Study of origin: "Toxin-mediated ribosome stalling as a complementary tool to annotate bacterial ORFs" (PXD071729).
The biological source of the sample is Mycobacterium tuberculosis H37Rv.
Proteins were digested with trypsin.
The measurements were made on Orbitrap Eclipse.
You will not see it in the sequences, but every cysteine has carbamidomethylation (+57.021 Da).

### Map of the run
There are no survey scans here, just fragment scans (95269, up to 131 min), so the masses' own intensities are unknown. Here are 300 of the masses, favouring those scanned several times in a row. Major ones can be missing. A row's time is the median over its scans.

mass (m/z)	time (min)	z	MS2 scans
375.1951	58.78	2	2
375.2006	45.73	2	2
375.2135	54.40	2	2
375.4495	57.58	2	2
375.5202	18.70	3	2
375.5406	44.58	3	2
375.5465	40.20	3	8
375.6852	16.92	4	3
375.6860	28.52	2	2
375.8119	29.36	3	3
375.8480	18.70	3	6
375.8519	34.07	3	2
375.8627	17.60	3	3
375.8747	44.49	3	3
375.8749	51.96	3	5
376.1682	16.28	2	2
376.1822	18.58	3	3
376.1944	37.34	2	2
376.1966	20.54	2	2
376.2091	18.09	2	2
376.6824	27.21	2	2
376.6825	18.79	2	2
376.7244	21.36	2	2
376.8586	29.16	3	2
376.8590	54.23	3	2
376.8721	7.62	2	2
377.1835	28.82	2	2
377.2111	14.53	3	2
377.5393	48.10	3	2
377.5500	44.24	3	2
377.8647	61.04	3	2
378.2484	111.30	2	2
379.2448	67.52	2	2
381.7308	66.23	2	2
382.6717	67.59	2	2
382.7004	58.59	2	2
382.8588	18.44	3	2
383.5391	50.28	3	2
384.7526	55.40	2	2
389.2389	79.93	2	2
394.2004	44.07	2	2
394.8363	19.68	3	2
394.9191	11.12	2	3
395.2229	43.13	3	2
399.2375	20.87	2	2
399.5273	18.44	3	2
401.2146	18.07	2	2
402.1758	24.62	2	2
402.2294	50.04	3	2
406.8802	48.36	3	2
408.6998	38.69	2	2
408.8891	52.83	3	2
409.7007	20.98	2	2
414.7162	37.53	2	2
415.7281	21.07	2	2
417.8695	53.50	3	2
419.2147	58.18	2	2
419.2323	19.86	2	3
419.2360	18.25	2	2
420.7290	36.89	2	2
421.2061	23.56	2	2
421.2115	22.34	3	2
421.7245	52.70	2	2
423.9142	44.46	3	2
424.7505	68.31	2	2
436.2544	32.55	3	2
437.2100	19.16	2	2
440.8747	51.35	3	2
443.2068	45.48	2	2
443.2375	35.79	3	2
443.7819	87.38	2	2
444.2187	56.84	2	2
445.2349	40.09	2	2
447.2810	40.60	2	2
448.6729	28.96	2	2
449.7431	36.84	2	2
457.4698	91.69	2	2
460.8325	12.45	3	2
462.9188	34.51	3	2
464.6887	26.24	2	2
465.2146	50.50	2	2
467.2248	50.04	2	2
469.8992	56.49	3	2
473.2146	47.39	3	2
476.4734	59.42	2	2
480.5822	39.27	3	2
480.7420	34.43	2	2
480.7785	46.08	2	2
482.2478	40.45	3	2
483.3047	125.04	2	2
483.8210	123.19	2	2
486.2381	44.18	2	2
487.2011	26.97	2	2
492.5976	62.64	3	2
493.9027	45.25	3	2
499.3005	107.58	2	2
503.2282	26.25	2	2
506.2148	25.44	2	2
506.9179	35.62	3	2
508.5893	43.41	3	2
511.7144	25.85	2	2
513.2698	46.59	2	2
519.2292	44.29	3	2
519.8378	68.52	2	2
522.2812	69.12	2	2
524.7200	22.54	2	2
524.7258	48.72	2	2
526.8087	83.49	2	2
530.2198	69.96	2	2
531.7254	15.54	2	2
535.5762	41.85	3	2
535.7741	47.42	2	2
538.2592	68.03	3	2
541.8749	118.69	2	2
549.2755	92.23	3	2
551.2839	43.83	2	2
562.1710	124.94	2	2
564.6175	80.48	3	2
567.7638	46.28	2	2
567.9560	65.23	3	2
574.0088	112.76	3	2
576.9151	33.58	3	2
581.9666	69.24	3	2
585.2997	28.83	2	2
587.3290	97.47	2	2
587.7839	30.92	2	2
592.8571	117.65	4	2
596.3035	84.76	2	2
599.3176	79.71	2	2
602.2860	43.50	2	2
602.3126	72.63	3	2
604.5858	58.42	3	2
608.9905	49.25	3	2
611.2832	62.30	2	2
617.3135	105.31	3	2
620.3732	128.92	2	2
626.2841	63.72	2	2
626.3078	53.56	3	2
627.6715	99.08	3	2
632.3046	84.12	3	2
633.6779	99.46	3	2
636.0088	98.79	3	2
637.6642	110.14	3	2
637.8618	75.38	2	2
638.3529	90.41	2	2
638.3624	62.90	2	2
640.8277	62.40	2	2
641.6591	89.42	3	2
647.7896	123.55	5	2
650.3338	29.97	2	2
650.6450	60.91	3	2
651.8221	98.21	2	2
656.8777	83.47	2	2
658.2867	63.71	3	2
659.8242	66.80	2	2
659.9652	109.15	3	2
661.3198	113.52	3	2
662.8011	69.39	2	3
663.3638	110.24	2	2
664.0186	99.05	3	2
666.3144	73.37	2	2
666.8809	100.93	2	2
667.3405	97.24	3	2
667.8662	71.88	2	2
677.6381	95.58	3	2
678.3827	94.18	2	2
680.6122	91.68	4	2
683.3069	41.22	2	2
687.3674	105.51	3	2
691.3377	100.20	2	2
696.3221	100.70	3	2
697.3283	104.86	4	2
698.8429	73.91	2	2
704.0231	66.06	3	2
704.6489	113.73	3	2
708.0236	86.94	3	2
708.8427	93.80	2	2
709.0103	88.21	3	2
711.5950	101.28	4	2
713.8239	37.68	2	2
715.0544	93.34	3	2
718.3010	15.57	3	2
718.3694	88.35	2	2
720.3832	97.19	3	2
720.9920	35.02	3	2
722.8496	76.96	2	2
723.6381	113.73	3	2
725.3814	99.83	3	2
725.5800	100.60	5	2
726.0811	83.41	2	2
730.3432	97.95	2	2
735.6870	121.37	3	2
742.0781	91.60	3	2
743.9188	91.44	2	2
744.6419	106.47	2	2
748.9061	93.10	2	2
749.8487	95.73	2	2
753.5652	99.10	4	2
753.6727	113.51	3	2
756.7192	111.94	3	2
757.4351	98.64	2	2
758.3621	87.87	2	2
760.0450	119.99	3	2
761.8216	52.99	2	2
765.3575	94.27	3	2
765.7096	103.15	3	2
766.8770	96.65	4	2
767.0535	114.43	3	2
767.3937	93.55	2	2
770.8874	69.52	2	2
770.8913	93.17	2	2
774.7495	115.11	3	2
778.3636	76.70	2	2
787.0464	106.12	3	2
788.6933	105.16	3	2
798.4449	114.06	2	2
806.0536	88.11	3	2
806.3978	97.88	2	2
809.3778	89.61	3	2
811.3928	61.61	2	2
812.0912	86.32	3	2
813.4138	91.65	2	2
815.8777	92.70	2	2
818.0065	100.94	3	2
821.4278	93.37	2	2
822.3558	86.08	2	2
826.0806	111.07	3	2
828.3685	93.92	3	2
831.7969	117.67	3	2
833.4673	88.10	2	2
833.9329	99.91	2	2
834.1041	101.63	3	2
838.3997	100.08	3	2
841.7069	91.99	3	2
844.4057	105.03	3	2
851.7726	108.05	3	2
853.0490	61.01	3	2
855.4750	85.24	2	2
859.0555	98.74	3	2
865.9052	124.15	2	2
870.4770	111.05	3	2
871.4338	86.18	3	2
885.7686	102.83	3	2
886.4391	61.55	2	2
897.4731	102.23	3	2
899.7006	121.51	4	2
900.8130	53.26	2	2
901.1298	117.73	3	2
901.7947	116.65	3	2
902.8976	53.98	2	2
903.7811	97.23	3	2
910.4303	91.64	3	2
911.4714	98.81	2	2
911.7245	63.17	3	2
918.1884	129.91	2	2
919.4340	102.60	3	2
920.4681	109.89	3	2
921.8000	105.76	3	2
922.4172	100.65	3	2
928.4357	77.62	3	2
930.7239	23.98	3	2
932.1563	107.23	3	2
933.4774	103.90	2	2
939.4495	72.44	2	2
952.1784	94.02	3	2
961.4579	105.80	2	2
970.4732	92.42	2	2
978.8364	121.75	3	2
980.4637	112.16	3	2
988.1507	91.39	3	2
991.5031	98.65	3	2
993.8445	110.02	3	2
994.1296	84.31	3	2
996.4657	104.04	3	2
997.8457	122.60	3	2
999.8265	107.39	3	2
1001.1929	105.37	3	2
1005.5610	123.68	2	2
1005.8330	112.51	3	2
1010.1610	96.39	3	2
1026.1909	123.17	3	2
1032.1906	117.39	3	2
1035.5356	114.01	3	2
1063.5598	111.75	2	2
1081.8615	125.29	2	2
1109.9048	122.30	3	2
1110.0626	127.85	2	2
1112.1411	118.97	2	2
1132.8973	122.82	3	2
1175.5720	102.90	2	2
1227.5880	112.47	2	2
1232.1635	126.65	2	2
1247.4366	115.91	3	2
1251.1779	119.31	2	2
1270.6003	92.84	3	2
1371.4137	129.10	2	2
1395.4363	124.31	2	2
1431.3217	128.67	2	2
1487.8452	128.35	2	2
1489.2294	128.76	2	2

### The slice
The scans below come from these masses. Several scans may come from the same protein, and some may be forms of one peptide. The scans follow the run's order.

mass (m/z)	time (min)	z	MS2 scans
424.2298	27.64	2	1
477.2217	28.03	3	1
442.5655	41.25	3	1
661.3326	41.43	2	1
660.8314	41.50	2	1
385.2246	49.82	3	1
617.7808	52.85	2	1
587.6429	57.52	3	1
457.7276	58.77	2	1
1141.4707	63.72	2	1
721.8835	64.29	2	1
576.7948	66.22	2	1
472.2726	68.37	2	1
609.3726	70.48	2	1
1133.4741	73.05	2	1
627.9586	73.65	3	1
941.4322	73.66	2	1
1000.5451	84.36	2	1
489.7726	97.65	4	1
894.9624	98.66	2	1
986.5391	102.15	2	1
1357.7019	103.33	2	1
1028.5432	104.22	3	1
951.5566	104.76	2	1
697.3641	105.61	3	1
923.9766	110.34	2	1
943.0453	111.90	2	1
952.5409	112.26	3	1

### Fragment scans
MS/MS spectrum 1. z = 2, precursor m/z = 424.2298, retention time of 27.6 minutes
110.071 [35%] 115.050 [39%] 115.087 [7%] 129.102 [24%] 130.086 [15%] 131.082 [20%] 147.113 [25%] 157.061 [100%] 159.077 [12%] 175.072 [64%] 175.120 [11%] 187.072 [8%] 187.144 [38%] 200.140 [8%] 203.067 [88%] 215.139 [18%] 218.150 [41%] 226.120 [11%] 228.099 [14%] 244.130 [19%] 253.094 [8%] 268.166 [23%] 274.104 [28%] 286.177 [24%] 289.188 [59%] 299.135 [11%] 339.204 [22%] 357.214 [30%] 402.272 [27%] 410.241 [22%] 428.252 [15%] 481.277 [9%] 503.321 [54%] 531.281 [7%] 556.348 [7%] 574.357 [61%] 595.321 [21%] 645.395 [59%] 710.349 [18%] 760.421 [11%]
Candidate peptides:
- SDAATLAAK - 99%
From: Glutamyl-tRNA(Gln) amidotransferase subunit A (gatA, P9WQA1)
Annotation:
y1-H2O: 129.102
y1-NH3: 130.086
y1: 147.113
int. DA-CO: 159.077
a2: 175.072
int. DA: 187.072
int. TL-CO: 187.144
y2-H2O: 200.140
b2: 203.067
int. TL: 215.139
y2: 218.150
int. AAT-H2O: 226.120
int. AAT: 244.130
int. ATL-H2O: 268.166
b3: 274.104
int. ATL: 286.177
y3: 289.188
int. AATL: 357.214
y4: 402.272
y5: 503.321
y6-H2O: 556.348
y6: 574.357
y7: 645.395
y8: 760.421

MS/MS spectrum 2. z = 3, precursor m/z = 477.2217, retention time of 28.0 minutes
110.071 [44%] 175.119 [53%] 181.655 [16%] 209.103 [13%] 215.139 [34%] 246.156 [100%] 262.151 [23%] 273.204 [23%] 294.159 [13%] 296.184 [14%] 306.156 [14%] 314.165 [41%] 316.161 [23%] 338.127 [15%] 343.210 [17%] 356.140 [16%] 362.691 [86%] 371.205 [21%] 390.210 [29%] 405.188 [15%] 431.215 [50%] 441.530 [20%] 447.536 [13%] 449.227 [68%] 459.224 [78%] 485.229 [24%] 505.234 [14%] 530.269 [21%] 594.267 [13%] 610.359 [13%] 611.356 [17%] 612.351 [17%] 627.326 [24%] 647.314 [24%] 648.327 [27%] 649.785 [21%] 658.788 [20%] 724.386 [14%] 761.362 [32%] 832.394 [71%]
Candidate peptides:
- IESMHANGGATDAR - 99%
From: Possible membrane protein (Rv1230c, O86313)
Annotation:
H immonium: 110.071
y1: 175.119
a2: 215.139
y2: 246.156
int. SMH-H2O: 338.127
int. SMH: 356.140
y10(2+): 485.229
y12(2+): 594.267
y7: 647.314
y13-H2O(2+): 649.785
y13(2+): 658.788
y8: 761.362
y9: 832.394

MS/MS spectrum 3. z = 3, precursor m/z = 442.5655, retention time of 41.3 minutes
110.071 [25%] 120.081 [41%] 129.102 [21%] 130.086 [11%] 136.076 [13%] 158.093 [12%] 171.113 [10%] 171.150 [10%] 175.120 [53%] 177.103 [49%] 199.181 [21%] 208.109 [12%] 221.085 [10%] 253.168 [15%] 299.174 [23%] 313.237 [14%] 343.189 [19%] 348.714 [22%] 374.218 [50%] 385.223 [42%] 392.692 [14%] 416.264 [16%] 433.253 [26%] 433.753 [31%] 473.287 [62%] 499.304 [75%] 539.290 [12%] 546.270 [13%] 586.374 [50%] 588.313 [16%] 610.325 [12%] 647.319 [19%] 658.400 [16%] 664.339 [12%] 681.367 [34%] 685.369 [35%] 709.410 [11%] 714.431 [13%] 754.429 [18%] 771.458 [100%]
Candidate peptides:
- LLVDTHTGDQAR - 90%
From: Possible lipoprotein LprO (lprO, O07423)
Annotation:
H immonium: 110.071
y1-NH3: 158.093
y1: 175.120
a2: 199.181
y3: 374.218
y7(2+): 392.692
y5: 546.270
y6: 647.319

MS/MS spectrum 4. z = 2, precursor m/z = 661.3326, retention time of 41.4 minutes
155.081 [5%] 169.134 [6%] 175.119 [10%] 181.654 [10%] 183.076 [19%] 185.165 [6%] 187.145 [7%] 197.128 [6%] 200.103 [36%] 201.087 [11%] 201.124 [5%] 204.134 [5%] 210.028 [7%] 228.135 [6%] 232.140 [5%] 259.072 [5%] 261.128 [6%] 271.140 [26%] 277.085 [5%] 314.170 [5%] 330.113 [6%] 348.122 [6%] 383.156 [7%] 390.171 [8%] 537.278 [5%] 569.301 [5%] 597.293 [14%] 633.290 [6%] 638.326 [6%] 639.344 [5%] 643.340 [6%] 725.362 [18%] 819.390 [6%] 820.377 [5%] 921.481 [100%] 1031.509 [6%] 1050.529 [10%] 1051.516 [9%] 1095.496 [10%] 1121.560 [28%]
Candidate peptides:
- AQAEPVSTAAYGR as its M+1 isotope - 99%
From: Probable ATP-dependent helicase Lhr (Large helicase-related protein) (lhr, P96901)
Annotation:
int. PV-CO: 169.134
y1: 175.119
b2-NH3: 183.076
int. PV: 197.128
b2: 200.103
int. AE: 201.087
y2: 232.140
b3: 271.140
b4-NH3: 383.156
y5: 537.278
y6: 638.326
y7: 725.362
y9: 921.481
y10: 1050.529
y11: 1121.560

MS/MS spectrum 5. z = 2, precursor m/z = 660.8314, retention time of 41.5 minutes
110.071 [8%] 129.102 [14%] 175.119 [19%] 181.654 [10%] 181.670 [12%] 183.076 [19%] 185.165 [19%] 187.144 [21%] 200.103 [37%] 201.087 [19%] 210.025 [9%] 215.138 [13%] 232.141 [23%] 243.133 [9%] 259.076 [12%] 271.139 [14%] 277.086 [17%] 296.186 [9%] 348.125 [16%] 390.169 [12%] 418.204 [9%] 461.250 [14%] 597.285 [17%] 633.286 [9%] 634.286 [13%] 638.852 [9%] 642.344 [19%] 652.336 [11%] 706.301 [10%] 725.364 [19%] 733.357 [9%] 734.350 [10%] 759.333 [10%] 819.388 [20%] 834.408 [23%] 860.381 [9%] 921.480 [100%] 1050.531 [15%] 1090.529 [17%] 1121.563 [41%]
Candidate peptides:
- AQAEPVSTAAYGR - 99%
From: Probable ATP-dependent helicase Lhr (Large helicase-related protein) (lhr, P96901)
Annotation:
y1: 175.119
b2-NH3: 183.076
b2: 200.103
int. AE: 201.087
y2: 232.141
b3: 271.139
y9(2+): 461.250
y7: 725.364
y9: 921.480
y10: 1050.531
y11: 1121.563

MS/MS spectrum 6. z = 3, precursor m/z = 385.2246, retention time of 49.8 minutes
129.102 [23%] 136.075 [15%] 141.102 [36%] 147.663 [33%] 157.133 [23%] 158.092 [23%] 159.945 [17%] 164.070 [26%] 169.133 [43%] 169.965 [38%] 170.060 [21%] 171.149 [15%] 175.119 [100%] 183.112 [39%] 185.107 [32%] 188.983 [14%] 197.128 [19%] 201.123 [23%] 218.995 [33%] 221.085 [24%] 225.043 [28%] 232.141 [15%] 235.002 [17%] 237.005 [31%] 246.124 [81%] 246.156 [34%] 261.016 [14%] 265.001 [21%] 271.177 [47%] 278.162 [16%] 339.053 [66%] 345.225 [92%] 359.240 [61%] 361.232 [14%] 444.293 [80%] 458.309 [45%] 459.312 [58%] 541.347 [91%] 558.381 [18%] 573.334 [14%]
Candidate peptides:
- WGARPAVAAVR - 60%
From: Possible membrane protein (Rv1230c, O86313), if the peptide is right
Annotation:
y1-NH3: 158.092
y1: 175.119
y3: 345.225

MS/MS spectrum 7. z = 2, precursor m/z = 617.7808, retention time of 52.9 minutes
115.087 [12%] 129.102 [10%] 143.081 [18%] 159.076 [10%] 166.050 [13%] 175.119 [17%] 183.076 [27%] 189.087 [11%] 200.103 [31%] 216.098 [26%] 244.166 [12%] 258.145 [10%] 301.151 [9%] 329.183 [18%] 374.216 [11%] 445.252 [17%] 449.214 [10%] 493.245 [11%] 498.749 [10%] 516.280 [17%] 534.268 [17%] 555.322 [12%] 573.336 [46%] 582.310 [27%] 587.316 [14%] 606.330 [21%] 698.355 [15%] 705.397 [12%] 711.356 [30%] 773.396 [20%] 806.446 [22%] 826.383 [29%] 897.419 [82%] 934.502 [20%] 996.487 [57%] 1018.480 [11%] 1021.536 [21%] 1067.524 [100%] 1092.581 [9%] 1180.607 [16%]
Candidate peptides:
- DTGGMWAGAGSPK - 90%
From: Possible lipoprotein LprO (lprO, O07423)
Annotation:
y1-H2O: 129.102
a2: 189.087
y2: 244.166
y6: 516.280
y7: 587.316
y8: 773.396
y11: 1018.480
Likely co-fragmented peptide: AQTGVTNIAVADEHAAQR (3+), giving y1 175.119, b2 200.103, b3 301.151, y3 374.216, y4 445.252, y5 582.310, y6 711.356, y7 826.383, y8 897.419, y9 996.487, y10 1067.524, y11 1180.607

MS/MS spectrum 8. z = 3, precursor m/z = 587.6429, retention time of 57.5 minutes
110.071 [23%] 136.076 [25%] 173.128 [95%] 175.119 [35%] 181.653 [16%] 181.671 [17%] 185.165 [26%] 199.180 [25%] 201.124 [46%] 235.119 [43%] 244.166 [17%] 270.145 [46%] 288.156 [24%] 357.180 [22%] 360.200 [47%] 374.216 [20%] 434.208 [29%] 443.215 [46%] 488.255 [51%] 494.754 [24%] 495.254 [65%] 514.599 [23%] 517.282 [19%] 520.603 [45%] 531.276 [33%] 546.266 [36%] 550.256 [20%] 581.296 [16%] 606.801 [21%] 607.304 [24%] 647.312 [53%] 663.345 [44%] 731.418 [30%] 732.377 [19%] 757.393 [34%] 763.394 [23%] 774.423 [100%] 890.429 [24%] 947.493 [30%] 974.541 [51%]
Candidate peptides:
- LSPHLLVDTHTGDQAR as its M+1 isotope - 99%
From: Possible lipoprotein LprO (lprO, O07423)
Annotation:
H immonium: 110.071
a2: 173.128
y1: 175.119
b2: 201.124
y3: 374.216
y8-H2O(2+): 434.208
y8(2+): 443.215
y13(3+): 488.255
y14(3+): 520.603
y5: 546.266
y10(2+): 550.256
parent-H2O(3+): 581.296
y11(2+): 606.801
y11(2+) 13C: 607.304
y6: 647.312
y12(2+): 663.345

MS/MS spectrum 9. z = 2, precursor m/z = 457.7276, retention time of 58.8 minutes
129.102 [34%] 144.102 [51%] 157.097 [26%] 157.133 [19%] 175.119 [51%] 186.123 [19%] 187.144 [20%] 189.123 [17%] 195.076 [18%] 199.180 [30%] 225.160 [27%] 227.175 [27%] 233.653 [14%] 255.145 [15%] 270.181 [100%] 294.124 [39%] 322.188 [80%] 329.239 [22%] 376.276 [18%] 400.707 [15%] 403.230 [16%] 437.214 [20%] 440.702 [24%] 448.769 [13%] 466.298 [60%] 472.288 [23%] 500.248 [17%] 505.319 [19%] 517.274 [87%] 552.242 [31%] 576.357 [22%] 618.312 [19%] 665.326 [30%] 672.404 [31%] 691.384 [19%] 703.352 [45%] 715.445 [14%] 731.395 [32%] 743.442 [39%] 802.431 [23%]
Candidate peptides:
- NPWNLDR - 99%
From: Glutamyl-tRNA(Gln) amidotransferase subunit A (gatA, P9WQA1)
Annotation:
y1: 175.119
b2-NH3: 195.076
y6(2+): 400.707
y3: 403.230
y4-NH3: 500.248
y4: 517.274
y5: 703.352

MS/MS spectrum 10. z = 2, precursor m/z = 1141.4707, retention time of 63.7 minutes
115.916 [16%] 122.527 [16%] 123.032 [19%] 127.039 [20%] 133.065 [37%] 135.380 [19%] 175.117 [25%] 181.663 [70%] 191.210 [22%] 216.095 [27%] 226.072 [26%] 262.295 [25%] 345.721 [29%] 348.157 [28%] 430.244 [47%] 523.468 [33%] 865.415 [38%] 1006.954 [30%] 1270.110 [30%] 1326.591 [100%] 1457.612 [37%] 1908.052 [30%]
Candidate peptides:
- TNM[Oxidation]DEFAMGSSTENSAYGPTR - 80%
- TNMDEFAM[Oxidation]GSSTENSAYGPTR - 5%
From: Glutamyl-tRNA(Gln) amidotransferase subunit A (gatA, P9WQA1)
Annotation for the leading candidate:
y1: 175.117
b2: 216.095
y4: 430.244
y8: 865.415
y13: 1326.591
y14: 1457.612

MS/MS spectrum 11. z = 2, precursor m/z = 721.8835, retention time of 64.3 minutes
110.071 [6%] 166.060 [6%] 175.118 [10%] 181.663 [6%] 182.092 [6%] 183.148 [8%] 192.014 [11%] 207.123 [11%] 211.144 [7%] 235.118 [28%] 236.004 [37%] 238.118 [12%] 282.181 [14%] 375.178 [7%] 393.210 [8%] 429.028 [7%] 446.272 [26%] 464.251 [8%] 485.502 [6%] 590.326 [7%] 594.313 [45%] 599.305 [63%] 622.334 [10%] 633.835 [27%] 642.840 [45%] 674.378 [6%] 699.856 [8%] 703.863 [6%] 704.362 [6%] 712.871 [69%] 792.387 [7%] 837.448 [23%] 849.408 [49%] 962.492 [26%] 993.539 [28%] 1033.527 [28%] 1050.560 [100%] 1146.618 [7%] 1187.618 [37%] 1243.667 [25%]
Candidate peptides:
- QAPLAIGSDTGGSIR - 99%
From: Glutamyl-tRNA(Gln) amidotransferase subunit A (gatA, P9WQA1)
Annotation:
y1: 175.118
b2-H2O: 182.092
int. APL: 282.181
b4-NH3: 393.210
b5-NH3: 464.251
y6: 590.326
y13(2+): 622.334
parent-H2O(2+): 712.871
y8: 792.387
y9: 849.408
y10: 962.492
y11: 1033.527
y12: 1146.618
y13: 1243.667

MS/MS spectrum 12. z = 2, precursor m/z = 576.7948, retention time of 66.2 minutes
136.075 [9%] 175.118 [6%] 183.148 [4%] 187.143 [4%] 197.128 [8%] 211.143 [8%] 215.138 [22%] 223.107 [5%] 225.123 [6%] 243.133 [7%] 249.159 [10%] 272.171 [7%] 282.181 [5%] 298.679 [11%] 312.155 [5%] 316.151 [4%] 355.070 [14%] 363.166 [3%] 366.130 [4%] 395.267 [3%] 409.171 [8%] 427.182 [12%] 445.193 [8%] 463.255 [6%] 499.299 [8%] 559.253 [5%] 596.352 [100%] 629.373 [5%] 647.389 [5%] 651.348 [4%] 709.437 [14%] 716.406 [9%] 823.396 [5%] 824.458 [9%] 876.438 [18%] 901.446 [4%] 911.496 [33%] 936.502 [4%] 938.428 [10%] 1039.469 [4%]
Candidate peptides:
- YLCSGGLNLR - 90%
From: Possible membrane protein (Rv1230c, O86313)
Annotation:
Y immonium: 136.075
y1: 175.118
a2: 249.159
y6: 629.373
y7: 716.406
y8: 876.438
Likely co-fragmented peptide: ELSDLPGAVPR (2+), giving b2 243.133, y2 272.171, b4 445.193, y5 499.299, y6 596.352, y7 709.437, y8 824.458, y9 911.496

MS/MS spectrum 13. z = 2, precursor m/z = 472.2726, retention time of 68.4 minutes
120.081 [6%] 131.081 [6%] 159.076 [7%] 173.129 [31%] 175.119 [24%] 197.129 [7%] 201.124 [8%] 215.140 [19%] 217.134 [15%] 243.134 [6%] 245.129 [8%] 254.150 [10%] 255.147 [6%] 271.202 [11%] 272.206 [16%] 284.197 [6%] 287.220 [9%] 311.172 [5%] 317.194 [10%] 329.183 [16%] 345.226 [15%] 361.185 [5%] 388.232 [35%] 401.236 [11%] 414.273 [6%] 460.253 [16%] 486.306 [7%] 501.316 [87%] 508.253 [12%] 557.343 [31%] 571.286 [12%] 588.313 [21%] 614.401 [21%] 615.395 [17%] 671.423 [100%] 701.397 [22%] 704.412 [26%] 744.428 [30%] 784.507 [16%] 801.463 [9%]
Candidate peptides:
- AAPFATLPR - 99%
From: Probable ATP-dependent helicase Lhr (Large helicase-related protein) (lhr, P96901)
Annotation:
F immonium: 120.081
y1: 175.119
y2-NH3: 255.147
y7(2+): 401.236
y4: 486.306
y5: 557.343
y6: 704.412
y7: 801.463
Likely co-fragmented peptide: ASLGIIAAAR (2+), giving b2 159.076, y3 317.194, b4 329.183, y4 388.232, y5 501.316, y6 614.401, y7 671.423, y8 784.507

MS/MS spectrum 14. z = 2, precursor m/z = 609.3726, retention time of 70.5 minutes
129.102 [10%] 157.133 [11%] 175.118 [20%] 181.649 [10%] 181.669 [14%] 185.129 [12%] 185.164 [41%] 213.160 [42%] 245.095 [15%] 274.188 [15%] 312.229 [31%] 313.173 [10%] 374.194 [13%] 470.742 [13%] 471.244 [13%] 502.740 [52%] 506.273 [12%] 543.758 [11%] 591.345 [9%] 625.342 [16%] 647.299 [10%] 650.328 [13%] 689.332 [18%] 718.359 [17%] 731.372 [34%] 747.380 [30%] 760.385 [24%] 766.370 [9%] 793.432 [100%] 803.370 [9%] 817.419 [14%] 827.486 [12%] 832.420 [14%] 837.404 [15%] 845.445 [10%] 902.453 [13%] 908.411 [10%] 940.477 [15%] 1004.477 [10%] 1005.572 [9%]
Candidate peptides:
- VLVIPAPGQPAR - 90%
From: Probable ATP-dependent helicase Lhr (Large helicase-related protein) (lhr, P96901)
Annotation:
y1: 175.118
a2: 185.164
b2: 213.160
b3: 312.229
y6(2+): 313.173
y6: 625.342
y8: 793.432
y10: 1005.572

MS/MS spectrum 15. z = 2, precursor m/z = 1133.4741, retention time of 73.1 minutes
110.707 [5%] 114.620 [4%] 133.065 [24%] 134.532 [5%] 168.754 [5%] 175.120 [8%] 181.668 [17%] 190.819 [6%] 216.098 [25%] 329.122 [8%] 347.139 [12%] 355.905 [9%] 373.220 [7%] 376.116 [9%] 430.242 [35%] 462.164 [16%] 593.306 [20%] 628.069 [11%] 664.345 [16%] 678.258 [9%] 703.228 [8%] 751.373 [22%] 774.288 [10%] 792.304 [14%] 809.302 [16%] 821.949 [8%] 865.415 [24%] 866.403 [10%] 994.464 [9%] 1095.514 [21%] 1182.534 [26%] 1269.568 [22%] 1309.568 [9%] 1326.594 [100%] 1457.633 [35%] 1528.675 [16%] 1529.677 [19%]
Candidate peptides:
- TNMDEFAMGSSTENSAYGPTR - 99%
From: Glutamyl-tRNA(Gln) amidotransferase subunit A (gatA, P9WQA1)
Annotation:
y1: 175.120
b2: 216.098
b3-H2O: 329.122
b3: 347.139
y3: 373.220
int. MDE: 376.116
y4: 430.242
b4: 462.164
y5: 593.306
y6: 664.345
y7: 751.373
b7: 809.302
y8: 865.415
y9: 994.464
y10: 1095.514
y11: 1182.534
y12: 1269.568
y13-NH3: 1309.568
y13: 1326.594
y14: 1457.633
y15: 1528.675
y15 13C: 1529.677

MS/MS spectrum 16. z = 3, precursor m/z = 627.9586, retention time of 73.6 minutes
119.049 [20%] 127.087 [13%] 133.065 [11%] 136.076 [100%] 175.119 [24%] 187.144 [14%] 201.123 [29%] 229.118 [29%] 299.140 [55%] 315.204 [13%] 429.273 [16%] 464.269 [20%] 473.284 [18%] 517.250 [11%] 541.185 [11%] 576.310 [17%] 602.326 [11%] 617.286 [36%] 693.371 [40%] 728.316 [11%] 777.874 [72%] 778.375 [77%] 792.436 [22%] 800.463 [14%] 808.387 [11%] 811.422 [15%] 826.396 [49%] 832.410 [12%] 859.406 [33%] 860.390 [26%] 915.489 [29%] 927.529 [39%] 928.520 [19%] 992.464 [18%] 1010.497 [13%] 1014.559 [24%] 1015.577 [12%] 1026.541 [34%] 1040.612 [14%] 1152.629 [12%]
Candidate peptides:
- YYGGCEHVDVVENLAR as its M+1 isotope - 90%
From: Serine hydroxymethyltransferase 1 (glyA1, P9WGI9)
Annotation:
Y immonium: 136.076
y1: 175.119
a2: 299.140
y4: 473.284
y10(2+): 576.310
y5: 602.326
y14(2+): 777.874
y14(2+) 13C: 778.375
y7: 800.463
y15(2+): 859.406
y8: 915.489
y9: 1014.559

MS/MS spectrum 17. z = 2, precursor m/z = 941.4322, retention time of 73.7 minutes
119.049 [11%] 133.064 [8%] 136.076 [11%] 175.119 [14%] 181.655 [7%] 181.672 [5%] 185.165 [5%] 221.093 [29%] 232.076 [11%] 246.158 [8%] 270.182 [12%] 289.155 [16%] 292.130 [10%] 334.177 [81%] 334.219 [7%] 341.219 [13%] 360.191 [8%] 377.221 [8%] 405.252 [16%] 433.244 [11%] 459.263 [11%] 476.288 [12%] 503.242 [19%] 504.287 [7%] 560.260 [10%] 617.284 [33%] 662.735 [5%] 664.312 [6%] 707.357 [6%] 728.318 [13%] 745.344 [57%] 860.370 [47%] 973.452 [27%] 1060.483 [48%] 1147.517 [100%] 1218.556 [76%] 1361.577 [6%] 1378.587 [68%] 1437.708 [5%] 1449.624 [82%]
Candidate peptides:
- YGLVACASSLDQGGPCAR - 99%
From: Glutamyl-tRNA(Gln) amidotransferase subunit A (gatA, P9WQA1)
Annotation:
Y immonium: 136.076
y1: 175.119
b2: 221.093
int. AC: 232.076
y2: 246.158
int. GLV: 270.182
b3: 334.177
int. GLVA: 341.219
a4: 405.252
b4: 433.244
a5: 476.288
y4: 503.242
b5: 504.287
y5: 560.260
y6: 617.284
b6: 664.312
y7-NH3: 728.318
y7: 745.344
y8: 860.370
y9: 973.452
y10: 1060.483
y11: 1147.517
y12: 1218.556
y13: 1378.587
y14: 1449.624

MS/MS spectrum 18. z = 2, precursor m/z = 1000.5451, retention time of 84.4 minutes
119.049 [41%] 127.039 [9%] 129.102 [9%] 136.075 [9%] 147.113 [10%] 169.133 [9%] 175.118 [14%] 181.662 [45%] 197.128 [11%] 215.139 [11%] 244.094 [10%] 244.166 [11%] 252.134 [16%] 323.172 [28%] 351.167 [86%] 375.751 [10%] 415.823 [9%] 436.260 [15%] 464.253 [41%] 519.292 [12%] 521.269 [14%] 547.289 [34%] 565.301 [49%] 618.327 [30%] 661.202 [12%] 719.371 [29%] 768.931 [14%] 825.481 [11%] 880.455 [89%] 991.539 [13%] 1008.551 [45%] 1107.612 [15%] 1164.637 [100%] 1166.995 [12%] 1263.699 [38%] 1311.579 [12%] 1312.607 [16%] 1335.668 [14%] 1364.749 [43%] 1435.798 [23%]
Candidate peptides:
- [Gln->pyro-Glu]-QPAALTATVGVKPTYGTVSR - 99%
From: Glutamyl-tRNA(Gln) amidotransferase subunit A (gatA, P9WQA1)
Annotation:
Y immonium: 136.075
y1: 175.118
int. LT-H2O: 197.128
int. LT: 215.139
a3: 252.134
a4: 323.172
b4: 351.167
a5: 436.260
b5: 464.253
y5: 519.292
b6-H2O: 547.289
b6: 565.301
b7-H2O: 618.327
b8-H2O: 719.371
y15(2+): 768.931
y8: 880.455
parent-H2O(2+): 991.539
y9: 1008.551
y10: 1107.612
y11: 1164.637
y12: 1263.699
y13: 1364.749
y14: 1435.798

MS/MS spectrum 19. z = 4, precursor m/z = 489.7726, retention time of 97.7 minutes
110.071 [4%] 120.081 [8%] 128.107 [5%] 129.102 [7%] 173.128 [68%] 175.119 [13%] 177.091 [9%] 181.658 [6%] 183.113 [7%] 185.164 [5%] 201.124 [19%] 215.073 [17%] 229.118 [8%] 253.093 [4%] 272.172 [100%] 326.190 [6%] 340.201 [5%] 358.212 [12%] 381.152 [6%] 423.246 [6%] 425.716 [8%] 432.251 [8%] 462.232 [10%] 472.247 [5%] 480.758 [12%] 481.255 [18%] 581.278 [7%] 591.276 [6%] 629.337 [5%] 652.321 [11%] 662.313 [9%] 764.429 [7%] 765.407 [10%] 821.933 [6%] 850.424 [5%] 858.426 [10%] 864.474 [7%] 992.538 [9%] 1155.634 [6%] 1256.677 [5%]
Candidate peptides:
- TVLDTALLHQVIAGHDPR - 99%
From: Glutamyl-tRNA(Gln) amidotransferase subunit A (gatA, P9WQA1)
Annotation:
H immonium: 110.071
a2: 173.128
y1: 175.119
b2-H2O: 183.113
b2: 201.124
int. LD: 229.118
int. HD: 253.093
y2: 272.172
int. AGHD: 381.152
y5: 581.278
y6: 652.321
y14(2+): 764.429
y7: 765.407
y15(2+): 821.933
y8: 864.474
y9: 992.538

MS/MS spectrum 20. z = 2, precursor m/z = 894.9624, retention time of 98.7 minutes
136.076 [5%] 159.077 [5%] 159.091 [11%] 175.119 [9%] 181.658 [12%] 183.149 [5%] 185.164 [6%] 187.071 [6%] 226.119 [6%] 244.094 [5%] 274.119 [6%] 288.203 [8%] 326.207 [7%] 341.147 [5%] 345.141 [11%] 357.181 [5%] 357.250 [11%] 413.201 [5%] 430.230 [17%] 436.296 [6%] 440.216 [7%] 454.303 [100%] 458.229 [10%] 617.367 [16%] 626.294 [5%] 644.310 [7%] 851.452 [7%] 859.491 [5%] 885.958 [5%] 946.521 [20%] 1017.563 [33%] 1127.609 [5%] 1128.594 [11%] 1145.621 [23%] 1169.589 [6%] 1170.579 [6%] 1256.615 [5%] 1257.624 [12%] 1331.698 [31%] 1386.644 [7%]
Candidate peptides:
- TGEGLWQASEIYPPLK - 99%
From: Possible lipoprotein LprO (lprO, O07423)
Annotation:
Y immonium: 136.076
b2: 159.077
W immonium: 159.091
int. GE: 187.071
int. GEG: 244.094
b4: 345.141
y3: 357.250
a5: 430.230
y4-H2O: 436.296
b5-H2O: 440.216
y4: 454.303
b5: 458.229
y5: 617.367
b6-H2O: 626.294
b6: 644.310
y7: 859.491
parent-H2O(2+): 885.958
y8: 946.521
y9: 1017.563
y10-H2O: 1127.609
y10-NH3: 1128.594
y10: 1145.621
y11: 1331.698

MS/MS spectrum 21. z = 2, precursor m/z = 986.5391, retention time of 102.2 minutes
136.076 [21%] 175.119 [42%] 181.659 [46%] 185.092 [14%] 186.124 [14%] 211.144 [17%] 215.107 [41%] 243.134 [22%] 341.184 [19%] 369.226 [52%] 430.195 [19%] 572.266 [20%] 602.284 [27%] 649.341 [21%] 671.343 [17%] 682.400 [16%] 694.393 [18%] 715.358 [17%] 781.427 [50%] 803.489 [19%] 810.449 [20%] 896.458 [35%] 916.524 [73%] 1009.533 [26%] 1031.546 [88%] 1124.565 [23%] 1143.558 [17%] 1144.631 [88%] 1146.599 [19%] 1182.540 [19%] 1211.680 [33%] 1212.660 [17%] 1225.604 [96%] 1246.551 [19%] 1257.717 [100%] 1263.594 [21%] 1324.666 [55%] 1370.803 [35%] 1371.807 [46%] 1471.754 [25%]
Candidate peptides:
- GLGSDTAILLDGGGSSAIVLR - 90%
From: Possible lipoprotein LprO (lprO, O07423)
Annotation:
y1: 175.119
b5: 430.195
b7: 602.284
b8: 715.358
b9-H2O: 810.449
y10: 916.524
y11: 1031.546
y12: 1144.631
y13: 1257.717
y14: 1370.803
y14 13C: 1371.807

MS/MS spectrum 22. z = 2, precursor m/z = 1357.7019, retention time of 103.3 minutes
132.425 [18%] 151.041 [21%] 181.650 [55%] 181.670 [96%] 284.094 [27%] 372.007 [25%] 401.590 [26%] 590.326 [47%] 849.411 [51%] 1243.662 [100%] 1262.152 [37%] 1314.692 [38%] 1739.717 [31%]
Candidate peptides:
- VPGGSGGGSAAALAAFQAPLAIGSDTGGSIR as its M+1 isotope - 60%
From: Glutamyl-tRNA(Gln) amidotransferase subunit A (gatA, P9WQA1), if the peptide is right
Annotation:
y6: 590.326
y9: 849.411
y13: 1243.662
y14: 1314.692

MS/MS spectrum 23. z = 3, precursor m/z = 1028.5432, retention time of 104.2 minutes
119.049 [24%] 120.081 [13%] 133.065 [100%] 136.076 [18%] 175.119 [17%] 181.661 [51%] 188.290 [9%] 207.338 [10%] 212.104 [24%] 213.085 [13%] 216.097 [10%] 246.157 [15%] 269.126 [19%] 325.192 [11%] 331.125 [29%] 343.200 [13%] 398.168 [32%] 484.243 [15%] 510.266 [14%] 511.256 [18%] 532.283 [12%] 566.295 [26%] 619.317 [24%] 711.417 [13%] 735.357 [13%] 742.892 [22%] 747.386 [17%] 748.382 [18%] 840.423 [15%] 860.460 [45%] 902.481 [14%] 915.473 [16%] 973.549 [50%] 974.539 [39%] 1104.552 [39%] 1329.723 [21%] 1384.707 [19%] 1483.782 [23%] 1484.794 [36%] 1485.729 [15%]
Candidate peptides:
- GTAIQPIYGPTLDGTLPGN[Deamidated]EIIIQSSVGNR as its M+1 isotope - 90%
From: Possible membrane protein (Rv1230c, O86313)
Annotation:
Y immonium: 136.076
y1: 175.119
b3-H2O: 212.104
b4-H2O: 325.192
b4: 343.200
int. PTLDG: 484.243
y5: 532.283
y6: 619.317
y14(2+): 742.892
y7: 747.386
y7 13C: 748.382
y8: 860.460
y9: 973.549
b14: 1384.707
y14: 1484.794

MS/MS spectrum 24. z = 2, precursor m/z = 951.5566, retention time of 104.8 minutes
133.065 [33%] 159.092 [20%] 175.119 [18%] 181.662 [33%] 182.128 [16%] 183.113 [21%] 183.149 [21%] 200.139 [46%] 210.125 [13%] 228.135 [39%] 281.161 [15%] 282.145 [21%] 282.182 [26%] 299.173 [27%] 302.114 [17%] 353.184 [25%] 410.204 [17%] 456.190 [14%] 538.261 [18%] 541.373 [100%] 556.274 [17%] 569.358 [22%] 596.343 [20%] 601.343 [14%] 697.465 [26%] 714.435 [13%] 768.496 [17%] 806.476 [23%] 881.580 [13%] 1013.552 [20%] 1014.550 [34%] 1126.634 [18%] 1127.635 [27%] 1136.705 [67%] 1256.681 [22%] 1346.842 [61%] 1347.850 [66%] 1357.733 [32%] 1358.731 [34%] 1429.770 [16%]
Candidate peptides:
- QVAAGEPLPSALAGVPLALK - 90%
From: Glutamyl-tRNA(Gln) amidotransferase subunit A (gatA, P9WQA1)
Annotation:
a2: 200.139
b2-H2O: 210.125
b2: 228.135
b3-H2O: 281.161
b3-NH3: 282.145
int. PLA: 282.182
b3: 299.173
b4-NH3: 353.184
b5-NH3: 410.204
b6-H2O: 538.261
y5: 541.373
b6: 556.274
y7: 697.465
y8: 768.496
y9: 881.580
y12: 1136.705
y14: 1346.842
y14 13C: 1347.850

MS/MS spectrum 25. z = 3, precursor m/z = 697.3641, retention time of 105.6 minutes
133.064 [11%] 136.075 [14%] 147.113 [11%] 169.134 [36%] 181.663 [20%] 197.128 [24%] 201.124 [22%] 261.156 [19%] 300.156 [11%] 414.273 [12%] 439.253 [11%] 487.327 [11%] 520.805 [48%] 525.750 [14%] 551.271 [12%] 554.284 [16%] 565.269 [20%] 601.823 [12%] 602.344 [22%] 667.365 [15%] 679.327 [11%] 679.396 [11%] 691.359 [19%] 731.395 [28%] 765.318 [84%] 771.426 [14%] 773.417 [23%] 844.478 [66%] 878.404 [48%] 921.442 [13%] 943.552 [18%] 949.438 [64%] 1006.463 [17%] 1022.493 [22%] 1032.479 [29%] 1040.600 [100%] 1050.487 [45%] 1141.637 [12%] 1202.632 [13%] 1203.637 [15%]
Candidate peptides:
- SRQDYDLATPVIEDLLNK - 99%
From: Possible lipoprotein LprO (lprO, O07423)
Annotation:
Y immonium: 136.075
y1: 147.113
int. PV-CO: 169.134
int. PV: 197.128
y2: 261.156
int. DLA: 300.156
int. PVIE: 439.253
y4: 487.327
y9(2+): 520.805
b9(2+): 525.750
int. PVIED: 554.284
b10-H2O(2+): 565.269
int. PVIEDL: 667.365
parent-H2O(3+): 691.359
y6: 731.395
b6: 765.318
y7: 844.478
b7: 878.404
a8: 921.442
y8: 943.552
b8: 949.438
a9: 1022.493
b9-H2O: 1032.479
y9: 1040.600
b9: 1050.487

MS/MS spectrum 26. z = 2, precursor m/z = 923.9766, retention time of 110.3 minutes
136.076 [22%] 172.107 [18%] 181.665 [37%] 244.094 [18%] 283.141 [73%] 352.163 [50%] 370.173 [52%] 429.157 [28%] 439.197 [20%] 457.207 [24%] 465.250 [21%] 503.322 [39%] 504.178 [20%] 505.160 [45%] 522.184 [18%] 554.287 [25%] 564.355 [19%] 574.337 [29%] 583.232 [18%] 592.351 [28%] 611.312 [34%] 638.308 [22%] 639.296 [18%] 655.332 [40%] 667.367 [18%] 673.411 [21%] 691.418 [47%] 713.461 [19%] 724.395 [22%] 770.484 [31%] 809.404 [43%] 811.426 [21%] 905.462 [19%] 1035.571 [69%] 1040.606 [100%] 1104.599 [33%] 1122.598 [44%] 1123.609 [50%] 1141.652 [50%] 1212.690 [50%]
Candidate peptides:
- QDYDLATPVIEDLLNK - 90%
From: Possible lipoprotein LprO (lprO, O07423)
Annotation:
Y immonium: 136.076
b2: 244.094
b4-H2O: 504.178
b4-NH3: 505.160
b4: 522.184
int. PVIED: 554.287
int. PVIEDL: 667.367
y9: 1040.606
y10: 1141.652
y11: 1212.690

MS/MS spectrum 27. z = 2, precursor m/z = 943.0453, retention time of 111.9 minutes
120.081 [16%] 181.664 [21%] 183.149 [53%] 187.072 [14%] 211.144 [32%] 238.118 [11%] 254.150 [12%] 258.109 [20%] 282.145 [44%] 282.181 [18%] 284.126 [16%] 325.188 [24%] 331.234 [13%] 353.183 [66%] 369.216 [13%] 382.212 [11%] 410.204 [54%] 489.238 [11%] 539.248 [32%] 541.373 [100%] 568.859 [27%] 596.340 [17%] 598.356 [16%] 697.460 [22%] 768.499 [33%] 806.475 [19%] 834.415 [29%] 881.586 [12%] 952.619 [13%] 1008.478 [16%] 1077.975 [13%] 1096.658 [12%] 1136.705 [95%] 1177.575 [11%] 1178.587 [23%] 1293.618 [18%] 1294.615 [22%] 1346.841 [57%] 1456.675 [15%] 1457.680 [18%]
Compared with scan 24, this peptide measures about 17.02 Da lighter. Recurring here: that scan's y5, y7, y8, y9, y12 and y14. Moved by the same mass: scan 24's b3 to 282.145, b6 to 539.248.
Candidate peptides:
- [Gln->pyro-Glu]-QVAAGEPLPSALAGVPLALK - 99%
From: Glutamyl-tRNA(Gln) amidotransferase subunit A (gatA, P9WQA1)
Annotation:
int. PL-CO: 183.149
int. GE: 187.072
int. PL: 211.144
a3: 254.150
int. AGE: 258.109
b3: 282.145
int. PLA: 282.181
int. GEP: 284.126
a4: 325.188
y3: 331.234
b4: 353.183
int. LPSA: 369.216
a5: 382.212
b5: 410.204
b6: 539.248
y5: 541.373
y12(2+): 568.859
y7: 697.460
y8: 768.499
y9: 881.586
y10: 952.619
y12: 1136.705
y14: 1346.841

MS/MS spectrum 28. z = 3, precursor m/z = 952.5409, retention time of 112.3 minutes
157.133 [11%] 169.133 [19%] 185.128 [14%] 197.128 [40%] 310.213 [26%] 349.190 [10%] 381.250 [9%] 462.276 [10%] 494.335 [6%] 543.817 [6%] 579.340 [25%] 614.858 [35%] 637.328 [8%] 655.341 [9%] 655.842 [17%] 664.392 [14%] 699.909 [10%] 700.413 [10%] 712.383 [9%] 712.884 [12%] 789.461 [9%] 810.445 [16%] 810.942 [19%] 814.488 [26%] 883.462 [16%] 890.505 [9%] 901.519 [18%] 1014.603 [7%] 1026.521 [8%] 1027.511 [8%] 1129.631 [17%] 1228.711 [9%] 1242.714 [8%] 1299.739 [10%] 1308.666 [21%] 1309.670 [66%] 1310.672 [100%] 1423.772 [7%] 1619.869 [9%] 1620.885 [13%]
Candidate peptides:
- TAPVHAVITPVAAVAASGIDLSGPVVIAMK - 99%
From: Possible membrane protein (Rv1230c, O86313)
Annotation:
y3: 349.190
y4: 462.276
b11(2+): 543.817
b12(2+): 579.340
b13(2+): 614.858
b14(2+): 664.392
b15(2+): 699.909
b15(2+) 13C: 700.413
b8: 789.461
y8: 814.488
b9: 890.505
y9: 901.519
y10: 1014.603
y11: 1129.631
b13: 1228.711
y12: 1242.714
y13: 1299.739

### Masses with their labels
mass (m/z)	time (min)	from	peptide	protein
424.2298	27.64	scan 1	SDAATLAAK	gatA
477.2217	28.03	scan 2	IESMHANGGATDAR	Possible membrane protein (O86313)
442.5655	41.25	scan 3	LLVDTHTGDQAR	lprO
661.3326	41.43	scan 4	AQAEPVSTAAYGR as its M+1 isotope	lhr
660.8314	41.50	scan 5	AQAEPVSTAAYGR	lhr
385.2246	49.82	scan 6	WGARPAVAAVR (uncertain)	Possible membrane protein (O86313), if the peptide is right
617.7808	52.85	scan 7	DTGGMWAGAGSPK	lprO
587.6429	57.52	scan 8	LSPHLLVDTHTGDQAR as its M+1 isotope	lprO
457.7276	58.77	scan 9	NPWNLDR	gatA
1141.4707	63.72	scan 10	TNM[Oxidation]DEFAMGSSTENSAYGPTR (site uncertain)	gatA
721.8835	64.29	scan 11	QAPLAIGSDTGGSIR	gatA
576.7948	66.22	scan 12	YLCSGGLNLR	Possible membrane protein (O86313)
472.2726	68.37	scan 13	AAPFATLPR	lhr
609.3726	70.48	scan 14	VLVIPAPGQPAR	lhr
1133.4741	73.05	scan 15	TNMDEFAMGSSTENSAYGPTR	gatA
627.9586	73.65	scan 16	YYGGCEHVDVVENLAR as its M+1 isotope	glyA1
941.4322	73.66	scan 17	YGLVACASSLDQGGPCAR	gatA
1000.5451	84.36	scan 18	[Gln->pyro-Glu]-QPAALTATVGVKPTYGTVSR	gatA
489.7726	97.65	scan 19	TVLDTALLHQVIAGHDPR	gatA
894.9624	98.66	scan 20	TGEGLWQASEIYPPLK	lprO
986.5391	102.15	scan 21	GLGSDTAILLDGGGSSAIVLR	lprO
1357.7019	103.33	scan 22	VPGGSGGGSAAALAAFQAPLAIGSDTGGSIR as its M+1 isotope (uncertain)	gatA, if the peptide is right
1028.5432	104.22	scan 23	GTAIQPIYGPTLDGTLPGN[Deamidated]EIIIQSSVGNR as its M+1 isotope	Possible membrane protein (O86313)
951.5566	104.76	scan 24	QVAAGEPLPSALAGVPLALK	gatA
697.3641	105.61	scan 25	SRQDYDLATPVIEDLLNK	lprO
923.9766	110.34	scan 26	QDYDLATPVIEDLLNK	lprO
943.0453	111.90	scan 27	[Gln->pyro-Glu]-QVAAGEPLPSALAGVPLALK	gatA
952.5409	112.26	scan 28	TAPVHAVITPVAAVAASGIDLSGPVVIAMK	Possible membrane protein (O86313)

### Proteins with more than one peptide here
- Scans 1, 9, 10, 11, 15, 17, 18, 19, 24 and 27: 8 peptides of Glutamyl-tRNA(Gln) amidotransferase subunit A (gatA, P9WQA1). These scans cover residues 7-15, 62-81, 124-151 and 168-238 of its 494 residues. Scan 22 may belong here too.
- Scans 2, 12, 23 and 28: 4 peptides of Possible membrane protein (Rv1230c, O86313). These scans cover residues 54-83, 148-191 and 236-245 of its 411 residues. Scan 6 may belong here too.
- Scans 3, 7, 8, 20, 21, 25 and 26: 7 peptides of Possible lipoprotein LprO (lprO, O07423). These scans cover residues 101-116, 125-140, 233-250, 311-331 and 333-345 of its 369 residues.
- Scans 4, 5, 13 and 14: 3 peptides of Probable ATP-dependent helicase Lhr (Large helicase-related protein) (lhr, P96901). These scans cover residues 471-479, 583-594 and 1086-1098 of its 1513 residues.